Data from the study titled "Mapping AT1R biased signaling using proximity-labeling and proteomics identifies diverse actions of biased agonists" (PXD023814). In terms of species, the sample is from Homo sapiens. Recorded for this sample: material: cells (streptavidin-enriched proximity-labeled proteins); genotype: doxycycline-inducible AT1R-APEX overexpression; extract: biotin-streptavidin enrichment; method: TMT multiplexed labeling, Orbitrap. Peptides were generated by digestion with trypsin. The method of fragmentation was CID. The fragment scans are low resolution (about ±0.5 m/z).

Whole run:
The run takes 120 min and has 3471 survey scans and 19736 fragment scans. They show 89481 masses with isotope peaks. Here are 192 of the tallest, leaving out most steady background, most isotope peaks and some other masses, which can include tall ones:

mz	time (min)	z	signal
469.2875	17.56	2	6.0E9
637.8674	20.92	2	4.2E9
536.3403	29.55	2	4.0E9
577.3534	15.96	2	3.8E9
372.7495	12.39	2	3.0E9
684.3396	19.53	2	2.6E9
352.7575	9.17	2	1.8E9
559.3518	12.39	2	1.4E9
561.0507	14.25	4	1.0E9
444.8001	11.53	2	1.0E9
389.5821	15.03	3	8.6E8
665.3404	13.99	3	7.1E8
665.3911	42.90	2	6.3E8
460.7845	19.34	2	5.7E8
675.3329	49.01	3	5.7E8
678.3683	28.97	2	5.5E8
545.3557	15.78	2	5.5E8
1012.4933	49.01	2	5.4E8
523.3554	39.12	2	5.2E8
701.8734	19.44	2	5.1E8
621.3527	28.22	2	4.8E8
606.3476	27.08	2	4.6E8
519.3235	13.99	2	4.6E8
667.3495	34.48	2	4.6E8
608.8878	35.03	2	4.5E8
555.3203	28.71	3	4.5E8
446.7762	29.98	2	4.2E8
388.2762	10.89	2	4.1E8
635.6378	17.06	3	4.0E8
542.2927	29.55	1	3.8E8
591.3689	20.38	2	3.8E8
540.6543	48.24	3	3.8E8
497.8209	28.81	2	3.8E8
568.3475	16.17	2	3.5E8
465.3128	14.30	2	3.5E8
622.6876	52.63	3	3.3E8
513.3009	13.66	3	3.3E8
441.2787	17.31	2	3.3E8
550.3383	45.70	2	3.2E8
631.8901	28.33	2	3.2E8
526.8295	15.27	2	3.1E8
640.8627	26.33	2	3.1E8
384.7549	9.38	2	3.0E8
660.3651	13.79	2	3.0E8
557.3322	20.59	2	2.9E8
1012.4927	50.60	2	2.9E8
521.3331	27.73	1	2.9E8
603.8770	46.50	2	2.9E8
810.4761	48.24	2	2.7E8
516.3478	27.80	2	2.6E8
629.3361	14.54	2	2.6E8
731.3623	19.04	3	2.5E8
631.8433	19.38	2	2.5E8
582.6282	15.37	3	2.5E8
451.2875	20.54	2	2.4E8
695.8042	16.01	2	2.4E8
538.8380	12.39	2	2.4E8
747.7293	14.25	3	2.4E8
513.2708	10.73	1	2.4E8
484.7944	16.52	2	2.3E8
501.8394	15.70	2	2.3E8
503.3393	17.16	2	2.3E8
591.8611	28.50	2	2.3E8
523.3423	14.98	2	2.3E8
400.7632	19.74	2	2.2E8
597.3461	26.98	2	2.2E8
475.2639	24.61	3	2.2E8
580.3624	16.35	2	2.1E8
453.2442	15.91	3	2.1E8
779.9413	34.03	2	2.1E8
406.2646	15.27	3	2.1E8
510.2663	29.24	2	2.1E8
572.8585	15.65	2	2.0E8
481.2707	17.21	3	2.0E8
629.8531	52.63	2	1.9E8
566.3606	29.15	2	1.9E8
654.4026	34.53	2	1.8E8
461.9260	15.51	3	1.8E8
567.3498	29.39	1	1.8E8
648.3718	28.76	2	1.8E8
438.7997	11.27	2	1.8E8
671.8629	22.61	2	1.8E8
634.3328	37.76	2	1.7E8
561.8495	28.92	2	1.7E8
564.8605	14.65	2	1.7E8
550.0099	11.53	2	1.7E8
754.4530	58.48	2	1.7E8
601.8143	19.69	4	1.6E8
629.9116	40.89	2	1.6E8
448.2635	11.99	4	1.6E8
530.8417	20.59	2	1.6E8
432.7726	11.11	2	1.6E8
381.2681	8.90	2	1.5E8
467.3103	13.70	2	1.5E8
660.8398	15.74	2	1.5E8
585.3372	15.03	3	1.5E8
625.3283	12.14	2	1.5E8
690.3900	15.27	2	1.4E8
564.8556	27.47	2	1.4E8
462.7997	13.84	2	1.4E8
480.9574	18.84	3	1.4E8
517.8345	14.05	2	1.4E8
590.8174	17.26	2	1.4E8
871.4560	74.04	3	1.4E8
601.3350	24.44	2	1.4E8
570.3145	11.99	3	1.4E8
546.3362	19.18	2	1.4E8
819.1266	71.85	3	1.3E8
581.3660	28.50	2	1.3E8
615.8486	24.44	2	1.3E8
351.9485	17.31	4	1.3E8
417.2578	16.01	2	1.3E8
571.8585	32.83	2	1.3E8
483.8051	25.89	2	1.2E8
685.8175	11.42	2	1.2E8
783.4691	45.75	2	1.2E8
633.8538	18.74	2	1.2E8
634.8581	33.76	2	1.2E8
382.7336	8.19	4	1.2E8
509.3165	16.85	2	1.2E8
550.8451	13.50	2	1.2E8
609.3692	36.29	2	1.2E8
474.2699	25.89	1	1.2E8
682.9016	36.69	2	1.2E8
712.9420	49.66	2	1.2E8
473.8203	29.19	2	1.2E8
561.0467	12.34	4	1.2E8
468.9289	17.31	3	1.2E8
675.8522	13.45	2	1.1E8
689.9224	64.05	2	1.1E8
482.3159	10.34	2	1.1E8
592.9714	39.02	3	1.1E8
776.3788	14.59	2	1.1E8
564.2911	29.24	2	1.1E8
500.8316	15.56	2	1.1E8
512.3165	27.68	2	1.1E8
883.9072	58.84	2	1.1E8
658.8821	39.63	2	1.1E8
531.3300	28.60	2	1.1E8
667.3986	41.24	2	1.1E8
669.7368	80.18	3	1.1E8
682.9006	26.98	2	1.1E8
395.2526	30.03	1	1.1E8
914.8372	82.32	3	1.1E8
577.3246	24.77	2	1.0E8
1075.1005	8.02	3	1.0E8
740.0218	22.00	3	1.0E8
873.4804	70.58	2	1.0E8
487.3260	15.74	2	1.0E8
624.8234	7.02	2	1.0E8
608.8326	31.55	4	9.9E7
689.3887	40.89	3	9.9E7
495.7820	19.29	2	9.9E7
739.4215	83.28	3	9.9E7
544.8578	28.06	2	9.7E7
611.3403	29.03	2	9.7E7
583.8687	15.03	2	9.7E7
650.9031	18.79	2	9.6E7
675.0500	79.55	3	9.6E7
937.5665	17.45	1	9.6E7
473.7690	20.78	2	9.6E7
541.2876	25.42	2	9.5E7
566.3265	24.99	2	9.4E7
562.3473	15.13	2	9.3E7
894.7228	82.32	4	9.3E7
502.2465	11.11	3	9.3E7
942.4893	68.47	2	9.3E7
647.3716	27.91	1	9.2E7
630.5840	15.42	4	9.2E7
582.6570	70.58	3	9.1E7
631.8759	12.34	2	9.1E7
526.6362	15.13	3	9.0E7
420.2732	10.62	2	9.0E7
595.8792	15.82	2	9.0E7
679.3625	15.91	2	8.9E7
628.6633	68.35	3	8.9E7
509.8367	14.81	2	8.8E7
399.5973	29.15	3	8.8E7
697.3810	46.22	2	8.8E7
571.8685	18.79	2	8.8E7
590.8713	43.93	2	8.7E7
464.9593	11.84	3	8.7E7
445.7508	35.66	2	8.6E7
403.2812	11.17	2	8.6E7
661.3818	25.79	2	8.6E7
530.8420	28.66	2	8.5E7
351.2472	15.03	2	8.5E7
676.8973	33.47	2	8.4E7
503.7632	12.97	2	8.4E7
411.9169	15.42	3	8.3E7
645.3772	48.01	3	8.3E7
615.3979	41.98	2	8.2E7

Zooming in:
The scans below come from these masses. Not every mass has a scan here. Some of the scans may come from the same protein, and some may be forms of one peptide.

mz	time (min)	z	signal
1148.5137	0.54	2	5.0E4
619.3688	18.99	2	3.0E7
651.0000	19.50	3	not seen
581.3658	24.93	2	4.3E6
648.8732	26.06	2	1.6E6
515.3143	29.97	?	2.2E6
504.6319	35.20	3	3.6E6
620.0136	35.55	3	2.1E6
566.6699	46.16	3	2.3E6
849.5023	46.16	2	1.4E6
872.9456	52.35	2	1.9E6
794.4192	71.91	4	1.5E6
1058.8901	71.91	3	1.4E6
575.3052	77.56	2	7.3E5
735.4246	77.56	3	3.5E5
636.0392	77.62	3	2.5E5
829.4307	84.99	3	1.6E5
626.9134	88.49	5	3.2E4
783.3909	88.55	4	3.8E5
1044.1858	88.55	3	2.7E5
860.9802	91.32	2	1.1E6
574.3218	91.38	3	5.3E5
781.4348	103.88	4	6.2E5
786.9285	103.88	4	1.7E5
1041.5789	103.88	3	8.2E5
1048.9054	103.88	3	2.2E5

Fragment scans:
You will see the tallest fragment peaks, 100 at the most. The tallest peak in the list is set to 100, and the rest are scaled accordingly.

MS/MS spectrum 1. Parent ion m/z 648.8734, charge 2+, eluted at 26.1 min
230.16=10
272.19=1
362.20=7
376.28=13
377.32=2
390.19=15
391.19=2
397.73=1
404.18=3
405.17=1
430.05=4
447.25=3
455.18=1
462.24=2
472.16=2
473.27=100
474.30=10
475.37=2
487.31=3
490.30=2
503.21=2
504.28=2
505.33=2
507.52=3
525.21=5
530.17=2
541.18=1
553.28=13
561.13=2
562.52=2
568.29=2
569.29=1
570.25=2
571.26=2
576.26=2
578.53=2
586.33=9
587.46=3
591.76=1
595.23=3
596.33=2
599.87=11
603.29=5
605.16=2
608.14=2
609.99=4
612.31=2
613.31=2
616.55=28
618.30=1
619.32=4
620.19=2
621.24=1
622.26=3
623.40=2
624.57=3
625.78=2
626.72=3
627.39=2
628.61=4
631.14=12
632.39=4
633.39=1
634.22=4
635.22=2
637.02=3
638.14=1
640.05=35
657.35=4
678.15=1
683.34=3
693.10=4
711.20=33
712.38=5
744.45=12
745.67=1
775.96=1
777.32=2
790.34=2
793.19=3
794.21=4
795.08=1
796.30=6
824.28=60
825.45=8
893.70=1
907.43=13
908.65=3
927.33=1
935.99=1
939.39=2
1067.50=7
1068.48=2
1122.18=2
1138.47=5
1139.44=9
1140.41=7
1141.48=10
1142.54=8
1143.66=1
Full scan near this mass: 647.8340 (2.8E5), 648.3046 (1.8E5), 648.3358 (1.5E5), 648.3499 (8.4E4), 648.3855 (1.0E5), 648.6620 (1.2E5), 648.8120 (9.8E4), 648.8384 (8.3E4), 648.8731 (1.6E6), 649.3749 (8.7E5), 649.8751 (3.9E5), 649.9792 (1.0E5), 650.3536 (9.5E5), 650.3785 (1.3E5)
Peptide call: [TMT6plex]-C[Carbamidomethyl]YSAIPK[TMT6plex]
How sure: very strong
Protein: Filamin-B (FLNB, O75369)
Fragment assignments: 362.20 is a1 | 376.28 is y1 | 377.32 is y1 13C | 390.19 is b1 | 391.19 is b1 13C | 473.27 is y2 | 474.30 is y2 13C | 525.21 is a2 | 553.28 is b2 | 586.33 is y3 | 587.46 is y3 13C | 612.31 is a3 | 622.26 is b3-H2O | 640.05 is parent-H2O(2+) | 657.35 is y4 | 711.20 is b4 | 712.38 is b4 13C | 744.45 is y5 | 824.28 is b5 | 825.45 is b5 13C | 907.43 is y6

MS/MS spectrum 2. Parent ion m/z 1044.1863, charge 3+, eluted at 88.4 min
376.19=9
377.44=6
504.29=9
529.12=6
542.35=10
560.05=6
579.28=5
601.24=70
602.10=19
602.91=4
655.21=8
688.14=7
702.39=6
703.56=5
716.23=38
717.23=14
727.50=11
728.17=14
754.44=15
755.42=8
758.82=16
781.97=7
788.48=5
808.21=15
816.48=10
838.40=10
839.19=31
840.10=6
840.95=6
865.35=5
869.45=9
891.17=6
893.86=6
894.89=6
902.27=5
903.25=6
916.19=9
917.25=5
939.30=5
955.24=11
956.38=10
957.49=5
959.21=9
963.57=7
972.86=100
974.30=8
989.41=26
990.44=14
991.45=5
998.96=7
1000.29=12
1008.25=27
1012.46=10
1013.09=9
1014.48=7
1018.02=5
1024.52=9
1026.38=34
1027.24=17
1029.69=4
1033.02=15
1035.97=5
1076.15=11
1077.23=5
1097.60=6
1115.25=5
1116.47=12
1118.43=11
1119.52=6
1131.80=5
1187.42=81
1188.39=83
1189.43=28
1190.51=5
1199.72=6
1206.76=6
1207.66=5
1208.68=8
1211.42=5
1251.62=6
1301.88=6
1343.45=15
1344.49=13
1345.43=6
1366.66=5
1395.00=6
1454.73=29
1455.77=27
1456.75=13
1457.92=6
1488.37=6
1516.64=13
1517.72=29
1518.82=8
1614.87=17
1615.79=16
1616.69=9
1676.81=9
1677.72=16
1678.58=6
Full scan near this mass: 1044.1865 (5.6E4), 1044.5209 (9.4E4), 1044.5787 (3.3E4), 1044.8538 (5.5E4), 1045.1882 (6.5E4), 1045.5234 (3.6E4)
Peptide call: [TMT6plex]-ALGALVDSC[Carbamidomethyl]APGLC[Carbamidomethyl]PDWESWDPQK[TMT6plex]
How sure: very strong
Protein: Filamin-B (FLNB, O75369)
Fragment assignments: 376.19 is y1 | 504.29 is y2 | 542.35 is b4 | 601.24 is y3 | 602.10 is y3 13C | 655.21 is b5 | 716.23 is y4 | 717.23 is y4 13C | 728.17 is b13(2+) | 754.44 is b6 | 755.42 is b6 13C | 758.82 is y10(2+) | 808.21 is b14(2+) | 839.19 is y11(2+) | 869.45 is b7 | 902.27 is y5 | 972.86 is y14(2+) | 989.41 is y6 | 990.44 is y6 13C | 1008.25 is y15(2+) | 1116.47 is b9 | 1118.43 is y7 | 1119.52 is y7 13C | 1187.42 is b10 | 1454.73 is b13 | 1455.77 is b13 13C | 1516.64 is y10

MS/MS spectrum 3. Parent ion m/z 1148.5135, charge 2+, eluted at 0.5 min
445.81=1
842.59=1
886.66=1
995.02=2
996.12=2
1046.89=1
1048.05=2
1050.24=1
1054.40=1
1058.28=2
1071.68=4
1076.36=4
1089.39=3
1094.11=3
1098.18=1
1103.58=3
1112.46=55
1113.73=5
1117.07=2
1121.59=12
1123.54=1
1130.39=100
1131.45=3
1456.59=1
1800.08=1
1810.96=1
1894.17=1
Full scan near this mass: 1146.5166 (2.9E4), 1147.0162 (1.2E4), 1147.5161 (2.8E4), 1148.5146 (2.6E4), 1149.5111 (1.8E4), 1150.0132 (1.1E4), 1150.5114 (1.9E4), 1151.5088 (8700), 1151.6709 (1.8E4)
Peptide call: no confident match

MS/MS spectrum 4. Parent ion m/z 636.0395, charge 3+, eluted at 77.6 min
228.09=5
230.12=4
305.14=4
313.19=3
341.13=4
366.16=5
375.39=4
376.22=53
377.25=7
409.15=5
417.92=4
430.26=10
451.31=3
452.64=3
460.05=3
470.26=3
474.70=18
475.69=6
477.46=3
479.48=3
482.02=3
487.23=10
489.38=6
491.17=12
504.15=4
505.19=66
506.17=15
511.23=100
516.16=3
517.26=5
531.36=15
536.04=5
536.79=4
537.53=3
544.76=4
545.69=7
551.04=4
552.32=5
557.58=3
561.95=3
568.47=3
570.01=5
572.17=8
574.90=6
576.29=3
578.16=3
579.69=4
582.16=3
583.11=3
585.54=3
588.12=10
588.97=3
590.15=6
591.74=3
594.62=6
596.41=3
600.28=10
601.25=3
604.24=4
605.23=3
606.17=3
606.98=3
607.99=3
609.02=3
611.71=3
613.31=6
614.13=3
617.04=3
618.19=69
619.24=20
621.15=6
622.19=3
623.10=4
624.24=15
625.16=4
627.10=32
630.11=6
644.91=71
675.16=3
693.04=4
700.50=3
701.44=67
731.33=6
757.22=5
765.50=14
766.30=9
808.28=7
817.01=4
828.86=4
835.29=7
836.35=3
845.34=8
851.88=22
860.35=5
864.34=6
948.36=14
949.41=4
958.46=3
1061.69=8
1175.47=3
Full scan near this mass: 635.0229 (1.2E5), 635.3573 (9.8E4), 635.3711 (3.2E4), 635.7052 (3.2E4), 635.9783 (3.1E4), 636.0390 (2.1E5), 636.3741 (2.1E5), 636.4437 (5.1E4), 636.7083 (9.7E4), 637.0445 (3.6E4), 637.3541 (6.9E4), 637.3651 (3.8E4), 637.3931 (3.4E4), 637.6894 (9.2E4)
Peptide call: [TMT6plex]-AAYNEGIINLLEK[TMT6plex]
How sure: very strong
Protein: Phosphatidylinositol-binding clathrin assembly protein (PICALM, Q13492)
Fragment assignments: 376.22 is y1 | 377.25 is y1 13C | 474.70 is b7(2+) | 487.23 is y2-H2O | 505.19 is y2 | 506.17 is y2 13C | 531.36 is b8(2+) | 588.12 is b9(2+) | 600.28 is y3-H2O | 618.19 is y3 | 619.24 is y3 13C | 644.91 is b10(2+) | 701.44 is b11(2+) | 731.33 is y4 | 835.29 is b6 | 836.35 is b6 13C | 845.34 is y5 | 948.36 is b7 | 949.41 is b7 13C | 958.46 is y6 | 1061.69 is b8 | 1175.47 is b9

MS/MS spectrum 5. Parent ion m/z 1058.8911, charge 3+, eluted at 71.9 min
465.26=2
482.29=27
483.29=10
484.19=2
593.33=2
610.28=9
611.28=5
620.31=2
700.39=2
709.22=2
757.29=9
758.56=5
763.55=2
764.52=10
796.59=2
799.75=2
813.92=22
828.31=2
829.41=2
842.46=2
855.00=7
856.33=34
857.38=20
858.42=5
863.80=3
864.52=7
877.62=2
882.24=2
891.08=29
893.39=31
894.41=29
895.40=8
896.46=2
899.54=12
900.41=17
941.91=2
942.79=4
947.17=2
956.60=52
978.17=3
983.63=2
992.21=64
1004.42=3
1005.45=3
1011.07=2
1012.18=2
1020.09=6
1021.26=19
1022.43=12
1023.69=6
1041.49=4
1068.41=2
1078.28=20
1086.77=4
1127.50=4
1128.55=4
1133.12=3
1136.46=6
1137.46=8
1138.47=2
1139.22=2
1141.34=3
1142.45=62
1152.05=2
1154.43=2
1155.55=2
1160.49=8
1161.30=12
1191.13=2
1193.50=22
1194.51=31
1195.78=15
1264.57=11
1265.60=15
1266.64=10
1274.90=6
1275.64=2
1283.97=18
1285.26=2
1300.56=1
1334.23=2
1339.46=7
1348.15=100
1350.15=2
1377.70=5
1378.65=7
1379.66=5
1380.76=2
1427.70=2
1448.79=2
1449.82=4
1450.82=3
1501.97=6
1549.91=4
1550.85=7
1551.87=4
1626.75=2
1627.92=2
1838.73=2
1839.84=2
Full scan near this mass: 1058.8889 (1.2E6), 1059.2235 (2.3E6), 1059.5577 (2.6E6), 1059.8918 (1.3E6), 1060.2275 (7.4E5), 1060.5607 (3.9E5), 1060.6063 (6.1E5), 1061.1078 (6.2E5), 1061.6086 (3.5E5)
Peptide call: [TMT6plex]-FGGEHVPNSPFQVTALAGDQPSVQPPLR
How sure: very strong
Protein: Filamin-A (FLNA, P21333)
Fragment assignments: 482.29 is y4 | 483.29 is y4 13C | 610.28 is y5 | 611.28 is y5 13C | 709.22 is y6 | 757.29 is b5 | 813.92 is b13(2+) | 856.33 is b6 | 857.38 is b6 13C | 863.80 is b14(2+) | 893.39 is y8 | 899.54 is b15(2+) | 1004.42 is y9-NH3 | 1020.09 is b18(2+) | 1068.41 is b19-H2O(2+) | 1137.46 is b9-NH3 | 1138.47 is b9-NH3 13C | 1154.43 is b9 | 1193.50 is y11 | 1264.57 is y12 | 1377.70 is y13 | 1448.79 is y14

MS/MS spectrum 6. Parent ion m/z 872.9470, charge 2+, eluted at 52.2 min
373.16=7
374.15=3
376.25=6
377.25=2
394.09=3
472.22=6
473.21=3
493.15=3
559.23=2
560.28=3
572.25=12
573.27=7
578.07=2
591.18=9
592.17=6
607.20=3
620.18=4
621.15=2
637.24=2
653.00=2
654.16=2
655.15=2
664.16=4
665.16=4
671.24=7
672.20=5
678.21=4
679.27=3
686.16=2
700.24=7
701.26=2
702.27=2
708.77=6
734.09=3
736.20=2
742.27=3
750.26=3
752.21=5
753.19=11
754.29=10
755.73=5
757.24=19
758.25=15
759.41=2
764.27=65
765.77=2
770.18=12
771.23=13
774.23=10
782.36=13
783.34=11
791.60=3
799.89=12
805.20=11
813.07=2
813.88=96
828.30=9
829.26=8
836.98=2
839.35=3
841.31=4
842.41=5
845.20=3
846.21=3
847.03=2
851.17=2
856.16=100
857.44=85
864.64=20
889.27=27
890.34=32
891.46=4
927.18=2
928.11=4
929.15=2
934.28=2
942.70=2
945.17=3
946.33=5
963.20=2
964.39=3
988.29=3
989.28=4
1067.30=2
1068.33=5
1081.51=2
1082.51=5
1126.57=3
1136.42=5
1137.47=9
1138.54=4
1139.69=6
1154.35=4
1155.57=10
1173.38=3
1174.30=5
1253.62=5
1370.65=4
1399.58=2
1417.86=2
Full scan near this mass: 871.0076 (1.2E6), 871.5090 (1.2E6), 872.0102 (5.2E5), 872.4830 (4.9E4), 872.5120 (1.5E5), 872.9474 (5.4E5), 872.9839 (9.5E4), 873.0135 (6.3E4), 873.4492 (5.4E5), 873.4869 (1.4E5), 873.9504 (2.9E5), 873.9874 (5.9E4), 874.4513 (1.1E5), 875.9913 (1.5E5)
Relative to scan 5, the neutral mass is about 1429.77 Da lighter. Recurring here: that scan's b5, b6, b9 and b13(2+).
Peptide call: [TMT6plex]-FGGEHVPNSPFQVT
How sure: very strong
Protein: Filamin-A (FLNA, P21333)
Fragment assignments: 591.18 is y5 | 620.18 is b4 | 678.21 is y6 | 757.24 is b5 | 764.27 is b12(2+) | 774.23 is y7-H2O | 813.88 is b13(2+) | 828.30 is a6 | 856.16 is b6 | 864.64 is parent-NH3(2+) | 889.27 is y8 | 988.29 is y9 | 1067.30 is b8 | 1136.42 is b9-H2O | 1137.47 is b9-NH3 | 1138.54 is b9-NH3 13C | 1154.35 is b9

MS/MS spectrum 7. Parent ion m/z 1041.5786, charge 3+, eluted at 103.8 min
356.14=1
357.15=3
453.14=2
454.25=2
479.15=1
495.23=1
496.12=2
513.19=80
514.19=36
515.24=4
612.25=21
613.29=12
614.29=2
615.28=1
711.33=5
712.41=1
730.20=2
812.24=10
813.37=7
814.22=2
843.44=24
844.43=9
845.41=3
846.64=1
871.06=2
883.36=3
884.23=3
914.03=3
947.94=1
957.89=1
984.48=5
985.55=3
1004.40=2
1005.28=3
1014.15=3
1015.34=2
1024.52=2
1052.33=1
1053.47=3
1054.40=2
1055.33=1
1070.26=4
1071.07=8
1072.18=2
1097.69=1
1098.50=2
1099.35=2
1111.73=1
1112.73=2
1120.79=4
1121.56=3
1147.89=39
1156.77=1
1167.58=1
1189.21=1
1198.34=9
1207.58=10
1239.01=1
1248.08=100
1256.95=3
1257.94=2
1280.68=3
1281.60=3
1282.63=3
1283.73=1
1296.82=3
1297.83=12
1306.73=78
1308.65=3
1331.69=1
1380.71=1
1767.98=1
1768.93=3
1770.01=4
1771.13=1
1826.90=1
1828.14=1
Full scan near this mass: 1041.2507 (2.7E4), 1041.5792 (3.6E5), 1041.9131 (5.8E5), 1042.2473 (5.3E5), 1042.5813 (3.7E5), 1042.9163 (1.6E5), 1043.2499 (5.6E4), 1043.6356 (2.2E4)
Peptide call: [TMT6plex]-VGSAADIPINISETDLSLLTATVVPPSGR
How sure: very strong
Protein: Filamin-A (FLNA, P21333)
Fragment assignments: 496.12 is y5-NH3 | 513.19 is y5 | 514.19 is y5 13C | 612.25 is y6 | 711.33 is y7 | 712.41 is y7 13C | 812.24 is y8 | 813.37 is y8 13C | 843.44 is b7 | 844.43 is b7 13C | 883.36 is y9 | 984.48 is y10 | 985.55 is y10 13C | 1053.47 is b9 | 1054.40 is b9 13C | 1070.26 is b19(2+) | 1120.79 is b20(2+) | 1167.58 is b10 | 1296.82 is b24-H2O(2+) | 1297.83 is y13

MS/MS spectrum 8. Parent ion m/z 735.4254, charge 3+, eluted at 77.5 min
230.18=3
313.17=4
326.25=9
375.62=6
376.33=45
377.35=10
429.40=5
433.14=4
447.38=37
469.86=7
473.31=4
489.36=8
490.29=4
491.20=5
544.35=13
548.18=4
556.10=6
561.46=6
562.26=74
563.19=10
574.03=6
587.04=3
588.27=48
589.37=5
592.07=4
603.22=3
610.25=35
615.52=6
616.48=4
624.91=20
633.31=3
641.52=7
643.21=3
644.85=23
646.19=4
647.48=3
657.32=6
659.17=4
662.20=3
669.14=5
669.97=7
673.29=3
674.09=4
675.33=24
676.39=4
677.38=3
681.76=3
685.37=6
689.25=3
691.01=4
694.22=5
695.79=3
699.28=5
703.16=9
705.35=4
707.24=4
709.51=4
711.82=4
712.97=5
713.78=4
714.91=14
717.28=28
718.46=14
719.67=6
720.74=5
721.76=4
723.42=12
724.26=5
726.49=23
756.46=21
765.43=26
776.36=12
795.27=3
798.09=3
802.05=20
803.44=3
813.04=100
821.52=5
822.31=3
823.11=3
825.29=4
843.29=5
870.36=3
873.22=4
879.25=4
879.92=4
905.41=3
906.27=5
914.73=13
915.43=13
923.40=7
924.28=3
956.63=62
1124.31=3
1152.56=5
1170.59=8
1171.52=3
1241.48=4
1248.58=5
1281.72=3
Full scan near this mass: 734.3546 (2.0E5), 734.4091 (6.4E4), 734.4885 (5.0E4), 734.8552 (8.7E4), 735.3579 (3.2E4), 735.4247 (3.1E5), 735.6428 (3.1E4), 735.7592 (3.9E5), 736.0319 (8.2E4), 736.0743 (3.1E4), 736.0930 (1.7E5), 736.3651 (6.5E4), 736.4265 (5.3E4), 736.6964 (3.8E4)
Peptide call: [TMT6plex]-TTGVPASLPVEFTIDAK[TMT6plex]
How sure: very strong
Protein: Filamin-A (FLNA, P21333)
Fragment assignments: 376.33 is y1 | 377.35 is y1 13C | 447.38 is y2 | 489.36 is b3 | 544.35 is y3-H2O | 562.26 is y3 | 563.19 is y3 13C | 588.27 is b4 | 589.37 is b4 13C | 624.91 is y9(2+) | 675.33 is y4 | 676.39 is y4 13C | 685.37 is b5 | 714.91 is b12(2+) | 756.46 is b6 | 765.43 is b13(2+) | 776.36 is y5 | 813.04 is b14-H2O(2+) | 914.73 is b16(2+) | 923.40 is y6 | 924.28 is y6 13C | 956.63 is b8 | 1152.56 is b10 | 1248.58 is y9 | 1281.72 is b11

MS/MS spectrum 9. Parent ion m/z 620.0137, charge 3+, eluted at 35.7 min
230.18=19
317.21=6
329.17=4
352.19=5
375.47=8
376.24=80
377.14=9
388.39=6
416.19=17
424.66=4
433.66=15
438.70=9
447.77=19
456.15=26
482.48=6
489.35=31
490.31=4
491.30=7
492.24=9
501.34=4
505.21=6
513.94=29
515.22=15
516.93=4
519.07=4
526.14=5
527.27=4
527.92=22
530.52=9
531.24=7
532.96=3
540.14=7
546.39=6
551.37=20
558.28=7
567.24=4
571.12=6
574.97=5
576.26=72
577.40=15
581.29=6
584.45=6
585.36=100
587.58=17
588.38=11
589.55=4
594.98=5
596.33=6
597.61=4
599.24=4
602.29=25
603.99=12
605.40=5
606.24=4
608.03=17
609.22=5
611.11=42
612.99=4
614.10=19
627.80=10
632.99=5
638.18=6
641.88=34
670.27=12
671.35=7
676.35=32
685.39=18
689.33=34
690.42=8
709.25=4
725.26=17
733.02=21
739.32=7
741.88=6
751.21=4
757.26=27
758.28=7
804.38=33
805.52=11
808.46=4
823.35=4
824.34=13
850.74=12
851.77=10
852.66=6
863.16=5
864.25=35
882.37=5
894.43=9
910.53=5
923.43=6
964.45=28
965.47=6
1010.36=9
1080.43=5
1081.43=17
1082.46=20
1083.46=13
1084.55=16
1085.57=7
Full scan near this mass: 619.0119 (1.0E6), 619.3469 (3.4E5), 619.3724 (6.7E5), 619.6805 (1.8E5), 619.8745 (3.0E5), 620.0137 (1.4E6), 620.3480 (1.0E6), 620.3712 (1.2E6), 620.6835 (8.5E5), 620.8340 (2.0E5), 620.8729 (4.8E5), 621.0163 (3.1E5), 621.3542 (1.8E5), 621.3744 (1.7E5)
Peptide call: [TMT6plex]-VANVGSHC[Carbamidomethyl]DLSLK[TMT6plex]
How sure: very strong
Protein: Filamin-A (FLNA, P21333)
Fragment assignments: 329.17 is b1 | 376.24 is y1 | 377.14 is y1 13C | 438.70 is b7-H2O(2+) | 447.77 is b7(2+) | 489.35 is y2 | 490.31 is y2 13C | 527.92 is b8(2+) | 551.37 is y7(2+) | 558.28 is y3-H2O | 576.26 is y3 | 577.40 is y3 13C | 585.36 is b9(2+) | 641.88 is b10(2+) | 670.27 is b5 | 676.35 is b11-H2O(2+) | 685.39 is b11(2+) | 689.33 is y4 | 690.42 is y4 13C | 741.88 is b12(2+) | 757.26 is b6 | 758.28 is b6 13C | 804.38 is y5 | 805.52 is y5 13C | 894.43 is b7 | 964.45 is y6 | 965.47 is y6 13C

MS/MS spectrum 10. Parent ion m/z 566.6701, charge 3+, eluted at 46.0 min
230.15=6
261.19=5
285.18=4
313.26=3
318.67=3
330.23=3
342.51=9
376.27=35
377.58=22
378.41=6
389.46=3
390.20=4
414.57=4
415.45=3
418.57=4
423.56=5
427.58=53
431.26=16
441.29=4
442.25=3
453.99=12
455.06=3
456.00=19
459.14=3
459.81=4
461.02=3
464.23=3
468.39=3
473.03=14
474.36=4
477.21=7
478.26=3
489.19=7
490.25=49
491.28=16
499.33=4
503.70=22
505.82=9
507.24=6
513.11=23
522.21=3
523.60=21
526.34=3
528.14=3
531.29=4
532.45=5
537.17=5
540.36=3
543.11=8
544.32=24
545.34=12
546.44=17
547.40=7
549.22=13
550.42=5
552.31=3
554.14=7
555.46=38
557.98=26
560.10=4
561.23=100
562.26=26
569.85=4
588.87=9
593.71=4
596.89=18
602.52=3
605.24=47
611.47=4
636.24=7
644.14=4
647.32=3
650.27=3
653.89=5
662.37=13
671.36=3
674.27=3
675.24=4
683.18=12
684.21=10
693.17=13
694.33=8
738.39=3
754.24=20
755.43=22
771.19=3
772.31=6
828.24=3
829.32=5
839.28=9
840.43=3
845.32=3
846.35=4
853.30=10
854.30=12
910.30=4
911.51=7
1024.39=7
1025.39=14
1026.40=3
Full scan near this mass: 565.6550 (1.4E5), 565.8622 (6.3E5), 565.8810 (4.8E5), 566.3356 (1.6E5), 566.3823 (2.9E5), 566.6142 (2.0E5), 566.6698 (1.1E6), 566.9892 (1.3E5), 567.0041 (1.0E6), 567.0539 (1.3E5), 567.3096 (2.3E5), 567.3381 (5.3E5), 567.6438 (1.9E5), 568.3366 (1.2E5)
Peptide call: [TMT6plex]-GPGLEAVGNIANK[TMT6plex]
How sure: very strong
Protein: Filamin-B (FLNB, O75369)
Fragment assignments: 376.27 is y1 | 377.58 is b6(2+) | 427.58 is b7(2+) | 441.29 is b3 | 456.00 is b8(2+) | 473.03 is y7(2+) | 490.25 is y2 | 491.28 is y2 13C | 503.70 is b9-H2O(2+) | 513.11 is b9(2+) | 544.32 is y3-NH3 | 554.14 is b4 | 561.23 is y3 | 562.26 is y3 13C | 605.24 is b11(2+) | 674.27 is y4 | 683.18 is b5 | 754.24 is b6 | 853.30 is b7 | 910.30 is b8 | 1024.39 is b9

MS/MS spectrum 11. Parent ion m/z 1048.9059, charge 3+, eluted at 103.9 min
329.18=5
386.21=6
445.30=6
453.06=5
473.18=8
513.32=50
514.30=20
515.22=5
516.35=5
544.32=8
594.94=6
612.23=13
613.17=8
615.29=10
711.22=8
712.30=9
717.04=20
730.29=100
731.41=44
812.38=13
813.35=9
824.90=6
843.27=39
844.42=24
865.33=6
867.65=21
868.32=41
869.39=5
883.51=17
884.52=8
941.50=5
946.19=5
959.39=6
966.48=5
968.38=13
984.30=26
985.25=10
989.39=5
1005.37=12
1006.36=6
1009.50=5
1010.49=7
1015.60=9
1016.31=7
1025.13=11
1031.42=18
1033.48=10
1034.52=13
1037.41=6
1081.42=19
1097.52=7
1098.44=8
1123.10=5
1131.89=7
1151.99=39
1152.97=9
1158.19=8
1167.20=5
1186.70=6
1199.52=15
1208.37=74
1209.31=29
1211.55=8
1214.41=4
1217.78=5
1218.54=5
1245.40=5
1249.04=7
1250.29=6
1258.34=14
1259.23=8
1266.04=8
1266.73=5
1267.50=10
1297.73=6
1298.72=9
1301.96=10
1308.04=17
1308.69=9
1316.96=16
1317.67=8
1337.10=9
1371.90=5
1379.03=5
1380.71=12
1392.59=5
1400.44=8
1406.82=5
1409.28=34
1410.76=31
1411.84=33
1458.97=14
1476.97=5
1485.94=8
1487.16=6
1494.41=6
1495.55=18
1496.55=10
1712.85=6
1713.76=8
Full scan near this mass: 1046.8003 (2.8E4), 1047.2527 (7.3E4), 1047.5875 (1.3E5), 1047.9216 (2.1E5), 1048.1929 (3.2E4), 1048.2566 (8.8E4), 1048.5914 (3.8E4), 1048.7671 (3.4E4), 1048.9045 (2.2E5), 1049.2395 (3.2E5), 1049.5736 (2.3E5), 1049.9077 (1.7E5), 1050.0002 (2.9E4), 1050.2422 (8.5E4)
Against scan 7, the neutral mass is about 21.98 Da heavier. Shared peaks include that scan's b7, y5, y6, y7, y8, y9, y10 and y13. Shifted by that mass, divided by the ion's charge: scan 7's b19(2+) to 1081.42.
Peptide call: [TMT6plex]-VGSAADIPINISETDLSLLTATVVPPSGR + a sodium ion in place of a proton (+21.982 Da) (site open)
How sure: strong
Protein: Filamin-A (FLNA, P21333)
Fragment assignments: 329.18 is b1 | 386.21 is b2 | 445.30 is a3 | 473.18 is b3 | 513.32 is y5 | 514.30 is y5 13C | 544.32 is b4 | 612.23 is y6 | 615.29 is b5 | 711.22 is y7 | 712.30 is b6-H2O | 730.29 is b6 | 731.41 is b6 13C | 812.38 is y8 | 824.90 is y16(2+) | 843.27 is b7 | 844.42 is b7 13C | 865.33 is y9-H2O | 868.32 is b15(2+) | 883.51 is y9 | 884.52 is y9 13C | 966.48 is y10-H2O | 968.38 is b17(2+) | 984.30 is y10 | 985.25 is y10 13C | 989.39 is y19(2+) | 1015.60 is b18-H2O(2+) | 1081.42 is b19(2+) | 1097.52 is y11 | 1151.99 is y22(2+) | 1158.19 is b21-H2O(2+) | 1167.20 is b21(2+) | 1208.37 is y23(2+) | 1217.78 is b22(2+) | 1258.34 is b23-H2O(2+) | 1267.50 is b23(2+) | 1297.73 is y13 | 1316.96 is b24(2+) | 1337.10 is y26(2+) | 1380.71 is y27(2+) | 1410.76 is y14 | 1411.84 is y14 13C | 1485.94 is b28(2+)

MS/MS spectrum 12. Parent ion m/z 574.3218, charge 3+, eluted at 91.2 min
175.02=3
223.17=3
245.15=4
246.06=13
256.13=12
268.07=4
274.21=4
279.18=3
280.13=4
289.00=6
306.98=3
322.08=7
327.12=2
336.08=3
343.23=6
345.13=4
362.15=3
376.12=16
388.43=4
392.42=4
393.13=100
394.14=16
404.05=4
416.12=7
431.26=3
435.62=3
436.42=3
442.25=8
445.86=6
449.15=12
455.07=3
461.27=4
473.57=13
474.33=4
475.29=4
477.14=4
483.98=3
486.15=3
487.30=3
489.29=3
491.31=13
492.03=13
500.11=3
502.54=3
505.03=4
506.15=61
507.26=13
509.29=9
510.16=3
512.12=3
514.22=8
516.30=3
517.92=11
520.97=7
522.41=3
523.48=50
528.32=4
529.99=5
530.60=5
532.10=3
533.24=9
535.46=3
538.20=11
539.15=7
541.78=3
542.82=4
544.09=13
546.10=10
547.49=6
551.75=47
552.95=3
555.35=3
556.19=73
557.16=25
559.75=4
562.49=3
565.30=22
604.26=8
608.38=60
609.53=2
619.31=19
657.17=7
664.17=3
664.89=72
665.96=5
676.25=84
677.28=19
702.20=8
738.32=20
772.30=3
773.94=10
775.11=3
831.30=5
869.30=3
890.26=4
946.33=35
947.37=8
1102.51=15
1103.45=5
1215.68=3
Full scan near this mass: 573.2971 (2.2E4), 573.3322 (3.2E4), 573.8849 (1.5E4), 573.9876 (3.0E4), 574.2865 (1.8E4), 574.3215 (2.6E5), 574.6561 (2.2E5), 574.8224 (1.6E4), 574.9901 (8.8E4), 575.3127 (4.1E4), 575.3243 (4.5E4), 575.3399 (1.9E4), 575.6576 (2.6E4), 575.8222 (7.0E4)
Peptide call: [TMT6plex]-IVEMEDVGLLFAR
How sure: very strong
Protein: Neutral amino acid transporter B(0) (SLC1A5, Q15758)
Fragment assignments: 175.02 is y1 | 246.06 is y2 | 343.23 is b1 | 376.12 is y3-NH3 | 393.13 is y3 | 394.14 is y3 13C | 442.25 is b2 | 445.86 is y8(2+) | 473.57 is b6(2+) | 506.15 is y4 | 507.26 is y4 13C | 514.22 is b7-H2O(2+) | 523.48 is b7(2+) | 551.75 is b8(2+) | 608.38 is b9(2+) | 619.31 is y5 | 664.89 is b10(2+) | 676.25 is y6 | 677.28 is y6 13C | 738.32 is b11(2+) | 773.94 is b12(2+) | 831.30 is b5 | 946.33 is b6 | 947.37 is b6 13C | 1102.51 is b8 | 1103.45 is b8 13C | 1215.68 is b9

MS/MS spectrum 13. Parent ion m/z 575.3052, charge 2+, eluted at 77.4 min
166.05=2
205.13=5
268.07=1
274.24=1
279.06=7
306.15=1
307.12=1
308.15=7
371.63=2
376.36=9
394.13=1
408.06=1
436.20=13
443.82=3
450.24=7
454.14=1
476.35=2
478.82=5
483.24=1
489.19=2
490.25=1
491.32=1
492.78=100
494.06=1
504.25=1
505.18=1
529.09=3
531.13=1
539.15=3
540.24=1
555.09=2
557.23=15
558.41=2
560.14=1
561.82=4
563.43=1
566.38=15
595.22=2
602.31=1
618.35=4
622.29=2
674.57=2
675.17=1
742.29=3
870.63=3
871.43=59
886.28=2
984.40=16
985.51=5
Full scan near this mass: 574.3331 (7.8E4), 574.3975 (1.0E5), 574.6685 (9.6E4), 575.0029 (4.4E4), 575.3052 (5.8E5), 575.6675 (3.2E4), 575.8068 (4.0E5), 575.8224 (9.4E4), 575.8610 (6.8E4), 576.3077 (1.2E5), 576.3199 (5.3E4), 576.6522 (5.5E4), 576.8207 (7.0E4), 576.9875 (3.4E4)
Peptide call: [TMT6plex]-TTYFEIF
How sure: strong
Protein: Filamin-A (FLNA, P21333)
Fragment assignments: 166.05 is y1 | 279.06 is y2 | 566.38 is parent-H2O(2+) | 595.22 is b3 | 742.29 is b4 | 871.43 is b5 | 984.40 is b6 | 985.51 is b6 13C

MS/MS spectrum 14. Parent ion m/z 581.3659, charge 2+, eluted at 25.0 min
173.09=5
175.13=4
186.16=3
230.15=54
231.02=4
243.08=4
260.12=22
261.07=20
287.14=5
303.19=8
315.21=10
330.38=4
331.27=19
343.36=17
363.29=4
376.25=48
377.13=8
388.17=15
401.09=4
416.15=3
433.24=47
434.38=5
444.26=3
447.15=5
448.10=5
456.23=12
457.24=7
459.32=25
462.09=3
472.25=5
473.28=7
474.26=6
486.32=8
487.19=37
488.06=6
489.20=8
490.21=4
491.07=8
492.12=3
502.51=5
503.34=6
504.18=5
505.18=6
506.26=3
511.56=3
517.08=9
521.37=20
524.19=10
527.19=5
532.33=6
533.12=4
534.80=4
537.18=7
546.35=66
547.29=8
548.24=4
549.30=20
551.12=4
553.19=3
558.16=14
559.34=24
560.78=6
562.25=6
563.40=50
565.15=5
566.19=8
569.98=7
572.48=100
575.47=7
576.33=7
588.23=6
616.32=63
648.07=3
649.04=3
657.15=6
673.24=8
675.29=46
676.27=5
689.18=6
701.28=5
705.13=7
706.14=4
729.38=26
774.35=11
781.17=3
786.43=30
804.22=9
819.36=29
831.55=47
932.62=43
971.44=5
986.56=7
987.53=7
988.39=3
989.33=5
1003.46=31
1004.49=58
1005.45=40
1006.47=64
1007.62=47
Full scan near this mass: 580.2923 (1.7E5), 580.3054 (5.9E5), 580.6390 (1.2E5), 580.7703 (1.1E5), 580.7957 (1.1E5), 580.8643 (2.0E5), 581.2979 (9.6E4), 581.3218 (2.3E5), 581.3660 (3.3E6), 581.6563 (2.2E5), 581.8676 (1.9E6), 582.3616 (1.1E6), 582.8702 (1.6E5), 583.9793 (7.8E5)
Peptide call: [TMT6plex]-TGVELGK[TMT6plex]
How sure: very strong
Protein: Filamin-A (FLNA, P21333)
Fragment assignments: 303.19 is a1 | 331.27 is b1 | 376.25 is y1 | 377.13 is y1 13C | 388.17 is b2 | 433.24 is y2 | 434.38 is y2 13C | 459.32 is a3 | 487.19 is b3 | 488.06 is b3 13C | 546.35 is y3 | 547.29 is y3 13C | 572.48 is parent-H2O(2+) | 616.32 is b4 | 675.29 is y4 | 676.27 is y4 13C | 729.38 is b5 | 774.35 is y5 | 786.43 is b6 | 831.55 is y6

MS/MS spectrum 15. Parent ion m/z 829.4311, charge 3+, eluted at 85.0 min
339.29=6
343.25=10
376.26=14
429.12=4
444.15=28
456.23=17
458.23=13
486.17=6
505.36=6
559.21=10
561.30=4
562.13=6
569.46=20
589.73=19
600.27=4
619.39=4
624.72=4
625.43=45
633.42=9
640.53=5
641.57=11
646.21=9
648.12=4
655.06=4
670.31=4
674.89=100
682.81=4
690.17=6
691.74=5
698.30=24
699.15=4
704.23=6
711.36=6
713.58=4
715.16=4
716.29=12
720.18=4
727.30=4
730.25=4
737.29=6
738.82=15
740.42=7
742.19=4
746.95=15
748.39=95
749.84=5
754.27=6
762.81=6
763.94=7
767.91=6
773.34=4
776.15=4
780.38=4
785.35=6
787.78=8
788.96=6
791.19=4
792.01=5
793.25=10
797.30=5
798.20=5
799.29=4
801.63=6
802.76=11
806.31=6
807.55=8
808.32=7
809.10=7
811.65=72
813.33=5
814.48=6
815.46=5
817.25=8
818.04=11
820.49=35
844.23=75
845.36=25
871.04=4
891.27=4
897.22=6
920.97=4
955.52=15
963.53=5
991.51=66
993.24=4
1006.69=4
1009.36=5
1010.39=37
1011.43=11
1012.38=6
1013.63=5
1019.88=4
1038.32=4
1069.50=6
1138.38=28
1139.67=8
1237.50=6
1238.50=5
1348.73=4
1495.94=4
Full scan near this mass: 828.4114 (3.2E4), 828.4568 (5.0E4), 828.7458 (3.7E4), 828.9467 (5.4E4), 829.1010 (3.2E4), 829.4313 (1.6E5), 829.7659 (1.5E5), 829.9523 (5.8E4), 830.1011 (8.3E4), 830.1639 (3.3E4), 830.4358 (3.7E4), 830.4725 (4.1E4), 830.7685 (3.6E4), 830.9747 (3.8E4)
Peptide call: [TMT6plex]-LDPPTSGLPAAVFFPTSDPGDR
How sure: very strong
Protein: Tetratricopeptide repeat protein 28 (TTC28, Q96AY4)
Fragment assignments: 343.25 is b1 | 444.15 is y4 | 458.23 is b2 | 559.21 is y5 | 589.73 is b10(2+) | 619.39 is y11(2+) | 625.43 is b11(2+) | 646.21 is y6 | 674.89 is b12(2+) | 690.17 is y13(2+) | 738.82 is y14(2+) | 746.95 is y7 | 748.39 is b13(2+) | 844.23 is y8 | 845.36 is y8 13C | 897.22 is b7 | 955.52 is b17-H2O(2+) | 991.51 is y9 | 1010.39 is b8 | 1011.43 is b8 13C | 1138.38 is y10 | 1237.50 is y11 | 1238.50 is y11 13C | 1348.73 is b12

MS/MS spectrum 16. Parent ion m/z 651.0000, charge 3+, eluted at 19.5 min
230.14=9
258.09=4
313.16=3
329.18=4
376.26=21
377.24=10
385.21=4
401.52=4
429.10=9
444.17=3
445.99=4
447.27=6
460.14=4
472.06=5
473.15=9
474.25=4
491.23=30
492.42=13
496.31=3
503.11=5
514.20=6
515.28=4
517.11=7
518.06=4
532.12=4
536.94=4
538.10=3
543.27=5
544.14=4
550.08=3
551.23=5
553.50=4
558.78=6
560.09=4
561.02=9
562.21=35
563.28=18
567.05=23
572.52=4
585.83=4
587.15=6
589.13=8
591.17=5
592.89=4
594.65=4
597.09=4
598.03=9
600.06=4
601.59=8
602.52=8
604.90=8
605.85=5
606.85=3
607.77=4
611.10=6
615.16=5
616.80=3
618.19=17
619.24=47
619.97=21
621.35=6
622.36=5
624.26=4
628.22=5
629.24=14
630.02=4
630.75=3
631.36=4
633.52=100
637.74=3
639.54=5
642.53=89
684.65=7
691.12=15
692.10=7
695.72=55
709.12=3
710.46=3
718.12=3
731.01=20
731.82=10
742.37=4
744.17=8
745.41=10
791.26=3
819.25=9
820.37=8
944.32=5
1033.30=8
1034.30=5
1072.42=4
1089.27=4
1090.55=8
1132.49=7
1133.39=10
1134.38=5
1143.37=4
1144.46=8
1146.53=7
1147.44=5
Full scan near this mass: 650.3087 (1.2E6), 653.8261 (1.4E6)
Peptide call: [TMT6plex]-TGEQVC[Carbamidomethyl]EVQEADK[TMT6plex]
How sure: strong
Protein: Retinal dehydrogenase 2 (ALDH1A2, O94788)
Fragment assignments: 376.26 is y1 | 473.15 is y2-H2O | 491.23 is y2 | 492.42 is y2 13C | 562.21 is y3 | 567.05 is b8(2+) | 691.12 is y4 | 692.10 is y4 13C | 695.72 is b10(2+) | 731.01 is b11(2+) | 744.17 is b5 | 819.25 is y5 | 1033.30 is b7 | 1034.30 is b7 13C | 1132.49 is b8

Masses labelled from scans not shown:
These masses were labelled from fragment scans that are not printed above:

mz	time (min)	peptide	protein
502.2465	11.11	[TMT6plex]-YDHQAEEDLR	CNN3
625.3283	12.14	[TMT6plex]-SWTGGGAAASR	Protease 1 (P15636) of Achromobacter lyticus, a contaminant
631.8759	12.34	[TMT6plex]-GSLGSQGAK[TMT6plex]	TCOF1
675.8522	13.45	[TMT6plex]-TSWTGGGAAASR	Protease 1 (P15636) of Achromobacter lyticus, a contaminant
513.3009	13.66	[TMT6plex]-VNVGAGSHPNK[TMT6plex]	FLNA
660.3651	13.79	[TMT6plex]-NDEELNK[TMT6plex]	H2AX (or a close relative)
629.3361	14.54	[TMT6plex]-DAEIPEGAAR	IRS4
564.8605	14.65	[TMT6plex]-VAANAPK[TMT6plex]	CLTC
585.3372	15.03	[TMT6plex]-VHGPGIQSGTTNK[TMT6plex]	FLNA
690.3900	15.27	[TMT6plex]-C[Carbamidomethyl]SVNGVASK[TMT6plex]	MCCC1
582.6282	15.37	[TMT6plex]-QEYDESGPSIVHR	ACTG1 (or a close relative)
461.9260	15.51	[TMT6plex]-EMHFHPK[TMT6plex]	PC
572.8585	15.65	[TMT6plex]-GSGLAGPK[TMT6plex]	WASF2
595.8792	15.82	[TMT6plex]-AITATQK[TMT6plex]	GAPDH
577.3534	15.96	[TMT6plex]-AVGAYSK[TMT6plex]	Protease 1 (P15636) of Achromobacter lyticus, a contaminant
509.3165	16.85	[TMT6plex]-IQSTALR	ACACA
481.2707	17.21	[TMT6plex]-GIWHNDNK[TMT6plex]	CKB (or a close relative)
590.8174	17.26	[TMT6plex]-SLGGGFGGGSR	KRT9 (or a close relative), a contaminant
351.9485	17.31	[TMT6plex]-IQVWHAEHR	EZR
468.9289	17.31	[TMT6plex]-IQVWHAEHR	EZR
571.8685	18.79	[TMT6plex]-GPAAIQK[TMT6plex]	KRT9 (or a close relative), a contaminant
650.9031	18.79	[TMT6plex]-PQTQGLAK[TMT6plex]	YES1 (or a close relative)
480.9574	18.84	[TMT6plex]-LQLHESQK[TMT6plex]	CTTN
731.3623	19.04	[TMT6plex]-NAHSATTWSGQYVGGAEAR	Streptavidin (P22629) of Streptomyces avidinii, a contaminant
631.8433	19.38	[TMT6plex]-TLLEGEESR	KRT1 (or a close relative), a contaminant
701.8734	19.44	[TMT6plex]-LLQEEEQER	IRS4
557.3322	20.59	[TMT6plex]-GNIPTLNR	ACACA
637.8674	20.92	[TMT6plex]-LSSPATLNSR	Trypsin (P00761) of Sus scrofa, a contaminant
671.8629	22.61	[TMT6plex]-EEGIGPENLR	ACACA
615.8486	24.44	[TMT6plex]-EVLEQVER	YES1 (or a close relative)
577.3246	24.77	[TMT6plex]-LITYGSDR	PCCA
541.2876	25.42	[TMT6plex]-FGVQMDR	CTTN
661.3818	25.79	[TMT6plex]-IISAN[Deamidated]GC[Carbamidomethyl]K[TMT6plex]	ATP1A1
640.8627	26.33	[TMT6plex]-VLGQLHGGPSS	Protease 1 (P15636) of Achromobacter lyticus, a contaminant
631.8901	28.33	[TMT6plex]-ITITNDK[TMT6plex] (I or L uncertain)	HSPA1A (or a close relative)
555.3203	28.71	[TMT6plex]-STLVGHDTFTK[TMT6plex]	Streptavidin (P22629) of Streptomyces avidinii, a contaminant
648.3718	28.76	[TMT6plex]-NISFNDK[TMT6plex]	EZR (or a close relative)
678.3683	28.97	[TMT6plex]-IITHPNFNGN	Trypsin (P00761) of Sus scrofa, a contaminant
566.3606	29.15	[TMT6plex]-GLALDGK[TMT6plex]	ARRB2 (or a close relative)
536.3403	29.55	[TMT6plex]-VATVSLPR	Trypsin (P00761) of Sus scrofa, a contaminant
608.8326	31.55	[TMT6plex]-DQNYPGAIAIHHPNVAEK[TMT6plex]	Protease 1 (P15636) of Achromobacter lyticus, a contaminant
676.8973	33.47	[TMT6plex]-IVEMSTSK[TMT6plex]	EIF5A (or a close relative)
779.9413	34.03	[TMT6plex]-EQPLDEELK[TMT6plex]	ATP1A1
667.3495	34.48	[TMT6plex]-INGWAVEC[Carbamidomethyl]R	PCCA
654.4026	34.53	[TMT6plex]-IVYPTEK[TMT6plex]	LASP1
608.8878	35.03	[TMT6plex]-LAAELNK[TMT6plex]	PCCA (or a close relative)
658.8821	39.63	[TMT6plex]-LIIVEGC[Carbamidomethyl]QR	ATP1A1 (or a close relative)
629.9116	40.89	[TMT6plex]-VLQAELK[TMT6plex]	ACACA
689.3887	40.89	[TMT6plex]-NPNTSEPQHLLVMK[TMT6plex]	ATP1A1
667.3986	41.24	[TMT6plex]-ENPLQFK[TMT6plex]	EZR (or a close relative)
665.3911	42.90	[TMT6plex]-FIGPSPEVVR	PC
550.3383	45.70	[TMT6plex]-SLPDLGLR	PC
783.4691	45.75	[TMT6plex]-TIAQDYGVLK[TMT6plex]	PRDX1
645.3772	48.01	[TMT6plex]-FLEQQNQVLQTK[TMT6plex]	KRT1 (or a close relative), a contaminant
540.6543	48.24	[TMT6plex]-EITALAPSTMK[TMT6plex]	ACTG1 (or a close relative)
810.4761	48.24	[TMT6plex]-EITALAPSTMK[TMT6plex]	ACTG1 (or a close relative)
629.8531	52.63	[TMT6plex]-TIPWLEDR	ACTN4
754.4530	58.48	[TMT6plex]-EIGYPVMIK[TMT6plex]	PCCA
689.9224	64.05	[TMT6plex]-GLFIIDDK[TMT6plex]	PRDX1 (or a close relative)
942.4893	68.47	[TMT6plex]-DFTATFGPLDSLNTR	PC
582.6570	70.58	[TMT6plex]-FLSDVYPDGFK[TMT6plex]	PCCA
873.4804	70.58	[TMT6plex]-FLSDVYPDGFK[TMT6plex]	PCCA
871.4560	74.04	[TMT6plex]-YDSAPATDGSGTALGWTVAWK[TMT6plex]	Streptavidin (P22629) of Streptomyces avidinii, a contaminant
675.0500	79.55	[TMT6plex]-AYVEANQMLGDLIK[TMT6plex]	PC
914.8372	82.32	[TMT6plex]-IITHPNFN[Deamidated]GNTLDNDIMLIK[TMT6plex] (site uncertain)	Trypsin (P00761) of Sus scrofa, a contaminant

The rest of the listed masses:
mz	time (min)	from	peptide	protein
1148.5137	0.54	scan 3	unknown	-
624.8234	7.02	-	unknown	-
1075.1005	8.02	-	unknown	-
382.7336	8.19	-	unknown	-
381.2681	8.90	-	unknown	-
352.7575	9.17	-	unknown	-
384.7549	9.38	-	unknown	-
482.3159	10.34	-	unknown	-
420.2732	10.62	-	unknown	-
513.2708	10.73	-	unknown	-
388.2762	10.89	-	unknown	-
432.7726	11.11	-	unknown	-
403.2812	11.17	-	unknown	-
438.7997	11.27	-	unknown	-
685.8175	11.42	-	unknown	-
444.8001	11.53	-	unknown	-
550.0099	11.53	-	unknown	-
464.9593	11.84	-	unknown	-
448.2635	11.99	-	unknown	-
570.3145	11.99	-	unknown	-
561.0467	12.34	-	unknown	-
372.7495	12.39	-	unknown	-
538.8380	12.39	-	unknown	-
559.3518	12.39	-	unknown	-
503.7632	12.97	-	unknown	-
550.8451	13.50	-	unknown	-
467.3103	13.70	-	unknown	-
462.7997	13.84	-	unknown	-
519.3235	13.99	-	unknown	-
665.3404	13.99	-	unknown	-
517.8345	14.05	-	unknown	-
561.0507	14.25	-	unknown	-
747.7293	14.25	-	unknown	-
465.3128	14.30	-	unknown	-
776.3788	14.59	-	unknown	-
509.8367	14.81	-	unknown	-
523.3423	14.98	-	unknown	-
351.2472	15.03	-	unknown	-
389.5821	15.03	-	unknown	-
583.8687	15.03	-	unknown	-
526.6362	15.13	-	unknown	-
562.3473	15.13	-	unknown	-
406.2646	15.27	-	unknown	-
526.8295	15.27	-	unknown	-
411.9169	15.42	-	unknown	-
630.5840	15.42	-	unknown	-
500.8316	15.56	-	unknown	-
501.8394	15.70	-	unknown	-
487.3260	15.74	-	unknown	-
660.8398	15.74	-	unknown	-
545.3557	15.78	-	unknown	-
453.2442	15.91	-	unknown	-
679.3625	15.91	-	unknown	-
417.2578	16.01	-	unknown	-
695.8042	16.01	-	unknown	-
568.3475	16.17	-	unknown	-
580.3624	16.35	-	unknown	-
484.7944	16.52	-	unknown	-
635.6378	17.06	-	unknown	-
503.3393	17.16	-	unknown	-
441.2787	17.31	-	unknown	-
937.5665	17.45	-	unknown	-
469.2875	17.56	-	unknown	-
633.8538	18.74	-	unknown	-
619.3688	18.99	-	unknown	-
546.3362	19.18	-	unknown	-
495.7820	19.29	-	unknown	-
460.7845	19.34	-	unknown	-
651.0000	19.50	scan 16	[TMT6plex]-TGEQVC[Carbamidomethyl]EVQEADK[TMT6plex]	ALDH1A2
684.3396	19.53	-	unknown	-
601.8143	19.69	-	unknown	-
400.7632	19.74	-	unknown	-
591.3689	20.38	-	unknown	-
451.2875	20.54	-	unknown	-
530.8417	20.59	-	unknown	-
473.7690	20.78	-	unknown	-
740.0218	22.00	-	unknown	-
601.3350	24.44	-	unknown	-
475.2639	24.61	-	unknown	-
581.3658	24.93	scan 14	[TMT6plex]-TGVELGK[TMT6plex]	FLNA
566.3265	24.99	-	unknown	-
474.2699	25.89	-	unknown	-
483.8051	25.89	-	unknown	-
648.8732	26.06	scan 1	[TMT6plex]-C[Carbamidomethyl]YSAIPK[TMT6plex]	FLNB
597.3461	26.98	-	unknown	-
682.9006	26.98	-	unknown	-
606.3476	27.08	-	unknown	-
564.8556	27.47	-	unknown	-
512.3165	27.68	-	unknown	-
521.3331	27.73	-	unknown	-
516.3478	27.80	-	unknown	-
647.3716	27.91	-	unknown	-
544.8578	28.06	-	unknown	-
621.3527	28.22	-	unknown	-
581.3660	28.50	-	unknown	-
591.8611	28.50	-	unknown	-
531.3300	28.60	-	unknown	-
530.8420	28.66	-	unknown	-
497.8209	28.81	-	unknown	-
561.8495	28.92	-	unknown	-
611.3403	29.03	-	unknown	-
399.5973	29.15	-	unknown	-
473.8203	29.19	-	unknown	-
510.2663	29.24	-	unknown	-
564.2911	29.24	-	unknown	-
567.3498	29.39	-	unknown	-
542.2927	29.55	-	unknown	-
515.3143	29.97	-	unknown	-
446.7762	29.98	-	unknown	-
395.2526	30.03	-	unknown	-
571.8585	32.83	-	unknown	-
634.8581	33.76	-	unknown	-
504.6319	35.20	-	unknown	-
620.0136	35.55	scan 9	[TMT6plex]-VANVGSHC[Carbamidomethyl]DLSLK[TMT6plex]	FLNA
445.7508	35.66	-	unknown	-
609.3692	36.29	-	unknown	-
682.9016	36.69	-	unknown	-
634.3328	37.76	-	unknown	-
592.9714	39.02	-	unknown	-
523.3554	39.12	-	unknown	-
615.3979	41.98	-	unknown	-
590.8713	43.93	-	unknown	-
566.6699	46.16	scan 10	[TMT6plex]-GPGLEAVGNIANK[TMT6plex]	FLNB
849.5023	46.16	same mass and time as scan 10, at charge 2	[TMT6plex]-GPGLEAVGNIANK[TMT6plex]	FLNB
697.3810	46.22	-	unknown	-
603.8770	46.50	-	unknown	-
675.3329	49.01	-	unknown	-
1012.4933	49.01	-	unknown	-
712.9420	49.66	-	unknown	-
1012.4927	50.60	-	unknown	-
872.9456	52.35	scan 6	[TMT6plex]-FGGEHVPNSPFQVT	FLNA
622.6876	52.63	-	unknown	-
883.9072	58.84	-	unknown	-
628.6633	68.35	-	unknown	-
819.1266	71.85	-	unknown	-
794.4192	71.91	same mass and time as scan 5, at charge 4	[TMT6plex]-FGGEHVPNSPFQVTALAGDQPSVQPPLR	FLNA
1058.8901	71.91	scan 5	[TMT6plex]-FGGEHVPNSPFQVTALAGDQPSVQPPLR	FLNA
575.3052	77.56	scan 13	[TMT6plex]-TTYFEIF	FLNA
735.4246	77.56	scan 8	[TMT6plex]-TTGVPASLPVEFTIDAK[TMT6plex]	FLNA
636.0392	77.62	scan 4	[TMT6plex]-AAYNEGIINLLEK[TMT6plex]	PICALM
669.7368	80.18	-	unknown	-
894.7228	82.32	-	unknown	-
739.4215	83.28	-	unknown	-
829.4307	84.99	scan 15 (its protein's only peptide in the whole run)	[TMT6plex]-LDPPTSGLPAAVFFPTSDPGDR	TTC28 (rests on one peptide)
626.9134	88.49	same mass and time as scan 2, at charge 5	[TMT6plex]-ALGALVDSC[Carbamidomethyl]APGLC[Carbamidomethyl]PDWESWDPQK[TMT6plex]	FLNB
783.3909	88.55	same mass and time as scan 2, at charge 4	[TMT6plex]-ALGALVDSC[Carbamidomethyl]APGLC[Carbamidomethyl]PDWESWDPQK[TMT6plex]	FLNB
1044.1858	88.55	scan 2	[TMT6plex]-ALGALVDSC[Carbamidomethyl]APGLC[Carbamidomethyl]PDWESWDPQK[TMT6plex]	FLNB
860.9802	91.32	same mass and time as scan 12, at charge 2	[TMT6plex]-IVEMEDVGLLFAR	SLC1A5
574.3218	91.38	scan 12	[TMT6plex]-IVEMEDVGLLFAR	SLC1A5
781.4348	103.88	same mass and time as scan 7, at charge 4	[TMT6plex]-VGSAADIPINISETDLSLLTATVVPPSGR	FLNA
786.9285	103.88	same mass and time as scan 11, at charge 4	[TMT6plex]-VGSAADIPINISETDLSLLTATVVPPSGR with a sodium ion in place of a proton (+21.982 Da) (unlocalised)	FLNA
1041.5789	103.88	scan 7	[TMT6plex]-VGSAADIPINISETDLSLLTATVVPPSGR	FLNA
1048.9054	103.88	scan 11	[TMT6plex]-VGSAADIPINISETDLSLLTATVVPPSGR with a sodium ion in place of a proton (+21.982 Da) (unlocalised)	FLNA

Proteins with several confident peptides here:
- Scans 1, 2 and 10: 3 peptides of Filamin-B (FLNB, O75369). These scans cover residues 170-193, 361-373 and 2501-2507 of its 2602 residues.
- Scans 5, 6, 7, 8, 9, 11, 13 and 14: 7 peptides of Filamin-A (FLNA, P21333). These scans cover residues 401-407, 885-891, 1557-1573, 1726-1753, 1965-1993 and 2153-2165 of its 2647 residues.